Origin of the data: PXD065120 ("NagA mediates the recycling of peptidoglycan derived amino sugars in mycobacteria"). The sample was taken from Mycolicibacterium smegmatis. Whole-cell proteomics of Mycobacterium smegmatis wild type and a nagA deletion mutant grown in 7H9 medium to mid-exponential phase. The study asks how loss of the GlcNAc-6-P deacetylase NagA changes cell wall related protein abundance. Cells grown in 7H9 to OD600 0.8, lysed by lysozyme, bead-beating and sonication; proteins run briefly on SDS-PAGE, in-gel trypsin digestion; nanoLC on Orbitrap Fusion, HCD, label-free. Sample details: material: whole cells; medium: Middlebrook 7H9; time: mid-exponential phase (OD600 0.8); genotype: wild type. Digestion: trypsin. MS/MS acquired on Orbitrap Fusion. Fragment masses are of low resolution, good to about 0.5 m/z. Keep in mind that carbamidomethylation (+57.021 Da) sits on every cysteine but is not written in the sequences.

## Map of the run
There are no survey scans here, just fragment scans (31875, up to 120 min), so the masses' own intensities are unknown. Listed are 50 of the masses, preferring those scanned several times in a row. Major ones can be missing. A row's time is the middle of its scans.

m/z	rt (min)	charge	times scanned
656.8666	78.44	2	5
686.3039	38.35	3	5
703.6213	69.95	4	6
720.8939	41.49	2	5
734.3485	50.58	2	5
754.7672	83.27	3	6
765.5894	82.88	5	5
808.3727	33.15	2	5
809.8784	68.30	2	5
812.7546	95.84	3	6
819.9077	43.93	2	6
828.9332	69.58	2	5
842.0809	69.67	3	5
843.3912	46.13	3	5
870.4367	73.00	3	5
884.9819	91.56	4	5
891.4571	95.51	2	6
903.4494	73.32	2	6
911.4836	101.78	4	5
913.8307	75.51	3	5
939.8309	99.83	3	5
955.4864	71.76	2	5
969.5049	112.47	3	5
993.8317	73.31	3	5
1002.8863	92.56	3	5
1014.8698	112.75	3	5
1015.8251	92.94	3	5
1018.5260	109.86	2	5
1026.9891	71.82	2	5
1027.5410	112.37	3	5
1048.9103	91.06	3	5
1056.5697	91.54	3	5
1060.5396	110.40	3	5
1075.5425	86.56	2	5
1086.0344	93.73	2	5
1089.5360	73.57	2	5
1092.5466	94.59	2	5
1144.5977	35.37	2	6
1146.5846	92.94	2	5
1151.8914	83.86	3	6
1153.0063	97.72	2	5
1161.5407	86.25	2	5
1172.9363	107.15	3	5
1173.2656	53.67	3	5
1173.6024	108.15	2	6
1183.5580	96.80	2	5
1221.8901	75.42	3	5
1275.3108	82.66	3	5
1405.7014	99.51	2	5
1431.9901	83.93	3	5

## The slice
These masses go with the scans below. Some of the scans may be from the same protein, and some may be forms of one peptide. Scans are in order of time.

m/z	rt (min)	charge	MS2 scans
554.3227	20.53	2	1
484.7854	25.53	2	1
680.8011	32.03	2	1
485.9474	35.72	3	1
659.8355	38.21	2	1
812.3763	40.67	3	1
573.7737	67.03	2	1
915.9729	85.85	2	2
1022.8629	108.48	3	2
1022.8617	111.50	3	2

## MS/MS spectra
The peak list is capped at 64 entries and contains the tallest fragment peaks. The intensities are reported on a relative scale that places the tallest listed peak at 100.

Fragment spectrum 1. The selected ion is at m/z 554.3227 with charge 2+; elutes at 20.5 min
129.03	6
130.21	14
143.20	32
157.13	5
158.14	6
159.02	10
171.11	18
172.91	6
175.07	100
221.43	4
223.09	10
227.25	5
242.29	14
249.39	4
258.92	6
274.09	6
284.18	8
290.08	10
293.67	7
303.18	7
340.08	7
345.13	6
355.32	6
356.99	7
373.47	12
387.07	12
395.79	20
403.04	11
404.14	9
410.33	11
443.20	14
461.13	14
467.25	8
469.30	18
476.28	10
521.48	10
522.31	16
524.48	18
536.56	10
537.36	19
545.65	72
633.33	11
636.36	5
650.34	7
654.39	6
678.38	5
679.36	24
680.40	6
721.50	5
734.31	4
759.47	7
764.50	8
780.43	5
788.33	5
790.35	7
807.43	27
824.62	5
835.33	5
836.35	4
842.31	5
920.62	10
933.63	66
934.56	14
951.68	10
Proposed peptide: AVIQHRLDR (0.98)
Marked peaks:
mz,ion
175.07,y1
290.08,y2
469.30,y7++
171.11,b2
284.18,b3
933.63,b8
467.25,b8++
157.13,y1-H2O
158.14,y1-NH3
678.38,y5-H2O
679.36,y5-NH3
807.43,y6-NH3
143.20,a2
545.65,prec-H2O++
680.40,y5-NH3 iso1
934.56,b8 iso1

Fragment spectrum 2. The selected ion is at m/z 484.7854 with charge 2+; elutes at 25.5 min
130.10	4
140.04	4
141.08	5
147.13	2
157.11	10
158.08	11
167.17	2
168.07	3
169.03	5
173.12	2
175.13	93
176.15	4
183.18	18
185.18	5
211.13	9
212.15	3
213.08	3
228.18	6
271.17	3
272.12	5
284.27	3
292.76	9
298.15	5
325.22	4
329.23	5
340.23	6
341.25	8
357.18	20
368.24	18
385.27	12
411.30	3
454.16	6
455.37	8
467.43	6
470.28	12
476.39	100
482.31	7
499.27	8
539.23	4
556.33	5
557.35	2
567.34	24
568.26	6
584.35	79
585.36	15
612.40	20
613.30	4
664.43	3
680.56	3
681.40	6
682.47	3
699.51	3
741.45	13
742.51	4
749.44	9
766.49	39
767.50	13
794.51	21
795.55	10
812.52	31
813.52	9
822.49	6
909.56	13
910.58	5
Proposed peptide: RAEINPLR (0.99)
Marked peaks:
mz,ion
175.13,y1
385.27,y3
499.27,y4
612.40,y5
741.45,y6
812.52,y7
228.18,b2
357.18,b3
470.28,b4
584.35,b5
292.76,b5++
681.40,b6
794.51,b7
157.11,y1-H2O
158.08,y1-NH3
271.17,y2-NH3
368.24,y3-NH3
482.31,y4-NH3
211.13,b2-NH3
340.23,b3-NH3
567.34,b5-NH3
664.43,b6-NH3
329.23,a3
556.33,a5
766.49,a7
568.26,b5-NH3 iso1
585.36,b5 iso1
613.30,y5 iso1
682.47,b6 iso1
742.51,y6 iso1
795.55,b7 iso1
813.52,y7 iso1

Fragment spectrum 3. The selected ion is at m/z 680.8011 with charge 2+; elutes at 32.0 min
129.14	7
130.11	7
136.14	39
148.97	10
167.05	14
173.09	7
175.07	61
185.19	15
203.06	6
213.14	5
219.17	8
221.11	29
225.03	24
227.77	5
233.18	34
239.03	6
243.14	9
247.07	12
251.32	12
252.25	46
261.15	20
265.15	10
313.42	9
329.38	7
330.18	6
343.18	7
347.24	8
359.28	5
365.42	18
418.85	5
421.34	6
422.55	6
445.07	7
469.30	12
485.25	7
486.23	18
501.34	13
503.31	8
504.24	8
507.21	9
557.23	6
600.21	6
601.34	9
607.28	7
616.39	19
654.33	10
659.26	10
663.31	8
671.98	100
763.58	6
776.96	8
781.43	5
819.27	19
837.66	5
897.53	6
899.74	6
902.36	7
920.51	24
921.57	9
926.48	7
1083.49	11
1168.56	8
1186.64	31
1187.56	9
Proposed peptide: EMYTFADRGDR (0.99)
Marked peaks:
mz,ion
175.07,y1
347.24,y3
503.31,y4
418.85,y7++
469.30,y8++
616.39,y10++
261.15,b2
1186.64,b10
485.25,y4-H2O
486.23,y4-NH3
600.21,y5-H2O
601.34,y5-NH3
920.51,y8-NH3
1083.49,y9-NH3
243.14,b2-H2O
507.21,b4-H2O
654.33,b5-H2O
1168.56,b10-H2O
233.18,a2
671.98,prec-H2O++
136.14,imm(Y)
921.57,y8-NH3 iso1
1187.56,b10 iso1

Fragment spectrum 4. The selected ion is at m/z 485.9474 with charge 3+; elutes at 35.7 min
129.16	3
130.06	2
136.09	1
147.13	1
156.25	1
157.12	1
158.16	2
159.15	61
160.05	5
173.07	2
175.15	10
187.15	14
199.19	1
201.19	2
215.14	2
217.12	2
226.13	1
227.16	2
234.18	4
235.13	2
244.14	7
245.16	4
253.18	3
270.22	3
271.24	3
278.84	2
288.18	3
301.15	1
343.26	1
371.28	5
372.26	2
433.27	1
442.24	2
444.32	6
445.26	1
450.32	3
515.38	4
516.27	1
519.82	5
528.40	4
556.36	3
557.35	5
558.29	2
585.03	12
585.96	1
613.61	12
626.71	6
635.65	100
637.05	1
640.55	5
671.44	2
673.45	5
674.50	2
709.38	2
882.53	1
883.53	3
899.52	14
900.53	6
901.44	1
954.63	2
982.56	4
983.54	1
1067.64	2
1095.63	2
Proposed peptide: SVTLRPEGTAGVIR (0.99)
Marked peaks:
mz,ion
175.15,y1
444.32,y4
515.38,y5
673.45,y7
899.52,y9
450.32,y9++
528.40,y10++
635.65,y12++
187.15,b2
557.35,b5
158.16,y1-NH3
271.24,y2-NH3
159.15,a2
585.03,y11++ or b12++
445.26,y4 iso1
516.27,y5 iso1
558.29,b5 iso1
674.50,y7 iso1
900.53,y9 iso1

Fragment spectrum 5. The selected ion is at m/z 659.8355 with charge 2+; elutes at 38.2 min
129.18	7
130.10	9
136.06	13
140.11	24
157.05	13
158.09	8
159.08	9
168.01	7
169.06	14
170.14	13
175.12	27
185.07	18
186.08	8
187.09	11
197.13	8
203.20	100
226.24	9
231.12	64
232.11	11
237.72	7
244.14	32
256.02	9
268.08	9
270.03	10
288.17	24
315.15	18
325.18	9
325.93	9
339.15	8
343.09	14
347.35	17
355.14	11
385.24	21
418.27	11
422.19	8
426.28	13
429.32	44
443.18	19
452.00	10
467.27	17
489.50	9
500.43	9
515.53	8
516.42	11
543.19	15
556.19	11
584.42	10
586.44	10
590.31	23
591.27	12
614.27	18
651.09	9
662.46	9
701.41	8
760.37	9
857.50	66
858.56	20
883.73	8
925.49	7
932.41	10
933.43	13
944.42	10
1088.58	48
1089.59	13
Proposed peptide: TEGSSPVAFQAPK (0.99)
Marked peaks:
mz,ion
244.14,y2
315.15,y3
443.18,y4
590.31,y5
760.37,y7
857.50,y8
429.32,y8++
944.42,y9
516.42,y10++
1088.58,y11
231.12,b2
288.17,b3
129.18,y1-H2O
130.10,y1-NH3
226.24,y2-H2O
426.28,y4-NH3
270.03,b3-H2O
203.20,a2
701.41,a8
651.09,prec-H2O++
858.56,y8 iso1
1089.59,y11 iso1

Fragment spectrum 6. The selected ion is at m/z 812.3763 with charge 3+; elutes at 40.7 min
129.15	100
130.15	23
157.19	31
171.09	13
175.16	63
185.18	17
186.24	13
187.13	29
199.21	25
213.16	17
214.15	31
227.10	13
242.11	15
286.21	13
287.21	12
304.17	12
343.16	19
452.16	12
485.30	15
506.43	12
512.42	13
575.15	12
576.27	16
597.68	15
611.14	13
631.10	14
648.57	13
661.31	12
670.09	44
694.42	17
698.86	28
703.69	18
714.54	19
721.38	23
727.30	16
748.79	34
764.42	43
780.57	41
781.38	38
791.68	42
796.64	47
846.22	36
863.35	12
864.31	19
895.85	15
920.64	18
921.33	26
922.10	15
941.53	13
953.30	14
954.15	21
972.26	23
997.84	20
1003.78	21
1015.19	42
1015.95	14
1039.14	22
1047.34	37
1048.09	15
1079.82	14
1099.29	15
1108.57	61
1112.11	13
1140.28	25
Proposed peptide: GVGESTDVVSKEM(ox)YTFADRGDR (0.90)
Marked peaks:
mz,ion
175.16,y1
796.64,y13++
846.22,y14++
895.85,y15++
953.30,y16++
1003.78,y17++
1047.34,y18++
1140.28,y20++
157.19,b2
214.15,b3
343.16,b4
485.30,y4-H2O
727.30,b8-H2O
791.68,b15-H2O++
129.15,a2

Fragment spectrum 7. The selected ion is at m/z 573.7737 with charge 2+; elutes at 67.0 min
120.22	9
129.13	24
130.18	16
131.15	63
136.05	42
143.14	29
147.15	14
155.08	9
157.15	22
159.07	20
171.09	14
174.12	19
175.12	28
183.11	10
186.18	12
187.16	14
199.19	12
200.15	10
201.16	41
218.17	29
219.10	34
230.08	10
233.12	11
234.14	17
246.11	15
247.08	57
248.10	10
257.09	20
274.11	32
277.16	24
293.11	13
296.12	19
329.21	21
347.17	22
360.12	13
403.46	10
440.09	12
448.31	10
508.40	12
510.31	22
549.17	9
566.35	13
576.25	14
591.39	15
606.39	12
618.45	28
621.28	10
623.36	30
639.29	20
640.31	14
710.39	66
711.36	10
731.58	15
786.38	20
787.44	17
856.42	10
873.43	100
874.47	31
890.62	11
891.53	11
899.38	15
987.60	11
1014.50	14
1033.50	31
Proposed peptide: LCYSGPFFR (0.99)
Marked peaks:
mz,ion
175.12,y1
566.35,y4
623.36,y5
710.39,y6
873.43,y7
1033.50,y8
274.11,b2
157.15,y1-H2O
856.42,y7-NH3
246.11,a2
120.22,imm(F)
136.05,imm(Y)
711.36,y6 iso1
874.47,y7 iso1

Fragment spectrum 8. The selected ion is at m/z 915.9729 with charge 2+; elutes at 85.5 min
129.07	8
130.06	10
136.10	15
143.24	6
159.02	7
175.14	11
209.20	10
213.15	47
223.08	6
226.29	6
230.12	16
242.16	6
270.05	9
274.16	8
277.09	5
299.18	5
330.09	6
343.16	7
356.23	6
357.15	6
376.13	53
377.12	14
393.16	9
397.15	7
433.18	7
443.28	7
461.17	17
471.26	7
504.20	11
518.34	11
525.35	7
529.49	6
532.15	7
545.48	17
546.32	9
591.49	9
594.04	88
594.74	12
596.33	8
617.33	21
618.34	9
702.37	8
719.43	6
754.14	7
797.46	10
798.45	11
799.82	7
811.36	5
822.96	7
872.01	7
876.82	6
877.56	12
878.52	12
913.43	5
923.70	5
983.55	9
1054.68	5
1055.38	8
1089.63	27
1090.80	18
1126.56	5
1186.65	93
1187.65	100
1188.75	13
Proposed peptide: GVPDYLPPDSAQFVAVR (0.99)
Marked peaks:
mz,ion
175.14,y1
274.16,y2
591.49,y5
719.43,y6
877.56,y8
1089.63,y10
545.48,y10++
1186.65,y11
594.04,y11++
532.15,b5
702.37,y6-NH3
129.07,a2
226.29,a3
504.20,a5
617.33,a6
136.10,imm(Y)
1090.80,y10 iso1

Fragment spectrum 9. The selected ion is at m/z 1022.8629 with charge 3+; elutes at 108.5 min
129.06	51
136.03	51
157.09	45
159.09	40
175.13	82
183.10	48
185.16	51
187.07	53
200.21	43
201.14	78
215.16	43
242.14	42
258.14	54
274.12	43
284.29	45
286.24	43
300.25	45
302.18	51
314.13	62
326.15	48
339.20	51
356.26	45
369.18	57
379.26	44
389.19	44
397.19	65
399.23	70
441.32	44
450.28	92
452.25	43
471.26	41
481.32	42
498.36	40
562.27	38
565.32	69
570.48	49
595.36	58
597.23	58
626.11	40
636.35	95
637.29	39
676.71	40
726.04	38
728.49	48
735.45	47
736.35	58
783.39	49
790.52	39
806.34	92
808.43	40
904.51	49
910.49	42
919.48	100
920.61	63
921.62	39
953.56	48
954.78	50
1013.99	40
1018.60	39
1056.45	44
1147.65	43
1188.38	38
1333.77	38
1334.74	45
Proposed peptide: QLQQVGVEAIGVDDPALDAEVIAVADAGFR (0.99)
Marked peaks:
mz,ion
175.13,y1
379.26,y3
450.28,y4
565.32,y5
636.35,y6
735.45,y7
806.34,y8
919.48,y9
1018.60,y10
1147.65,y11
1333.77,y13
242.14,b2
498.36,b4
953.56,b9
157.09,y1-H2O
637.29,y6 iso1
920.61,y9 iso1

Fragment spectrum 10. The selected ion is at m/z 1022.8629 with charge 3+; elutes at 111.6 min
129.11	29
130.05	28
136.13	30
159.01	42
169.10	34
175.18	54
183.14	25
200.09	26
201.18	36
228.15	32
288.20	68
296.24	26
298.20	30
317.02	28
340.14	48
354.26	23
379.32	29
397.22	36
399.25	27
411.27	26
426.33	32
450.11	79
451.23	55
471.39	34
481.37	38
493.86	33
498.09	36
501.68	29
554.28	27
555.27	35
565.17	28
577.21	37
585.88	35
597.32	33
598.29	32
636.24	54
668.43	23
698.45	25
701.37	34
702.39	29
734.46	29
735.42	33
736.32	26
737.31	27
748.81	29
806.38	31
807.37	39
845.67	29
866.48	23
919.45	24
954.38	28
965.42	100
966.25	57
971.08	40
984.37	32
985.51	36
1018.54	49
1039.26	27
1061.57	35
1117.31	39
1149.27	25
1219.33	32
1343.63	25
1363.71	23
Same precursor as scan 9, but 3 min later. Shared peaks include scan 9's y3, y4, y5, y6, y7, y8, y9 and y10.
Proposed peptide: QLQQVGVEAIGVDDPALDAEVIAVADAGFR (0.90)
Marked peaks:
mz,ion
175.18,y1
379.32,y3
450.11,y4
565.17,y5
636.24,y6
735.42,y7
806.38,y8
919.45,y9
1018.54,y10
498.09,b4
597.32,b5

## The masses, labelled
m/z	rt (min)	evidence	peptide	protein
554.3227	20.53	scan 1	AVIQHRLDR	hisS
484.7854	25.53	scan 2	RAEINPLR	hisS
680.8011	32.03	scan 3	EMYTFADRGDR	hisS
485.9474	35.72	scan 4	SVTLRPEGTAGVIR	hisS
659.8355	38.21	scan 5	TEGSSPVAFQAPK	hisS
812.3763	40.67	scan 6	GVGESTDVVSKEM(ox)YTFADRGDR	hisS
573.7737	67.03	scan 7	LCYSGPFFR	hisS
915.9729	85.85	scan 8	GVPDYLPPDSAQFVAVR	hisS
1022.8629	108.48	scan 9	QLQQVGVEAIGVDDPALDAEVIAVADAGFR	hisS
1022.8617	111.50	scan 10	QLQQVGVEAIGVDDPALDAEVIAVADAGFR	hisS

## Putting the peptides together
- Scans 1, 2, 3, 4, 5, 6, 7, 8, 9 and 10: 9 peptides of Histidine--tRNA ligase (hisS, A0QWK7). These scans cover residues 2-31, 60-104, 111-119, 130-159 and 202-209 of its 426 residues.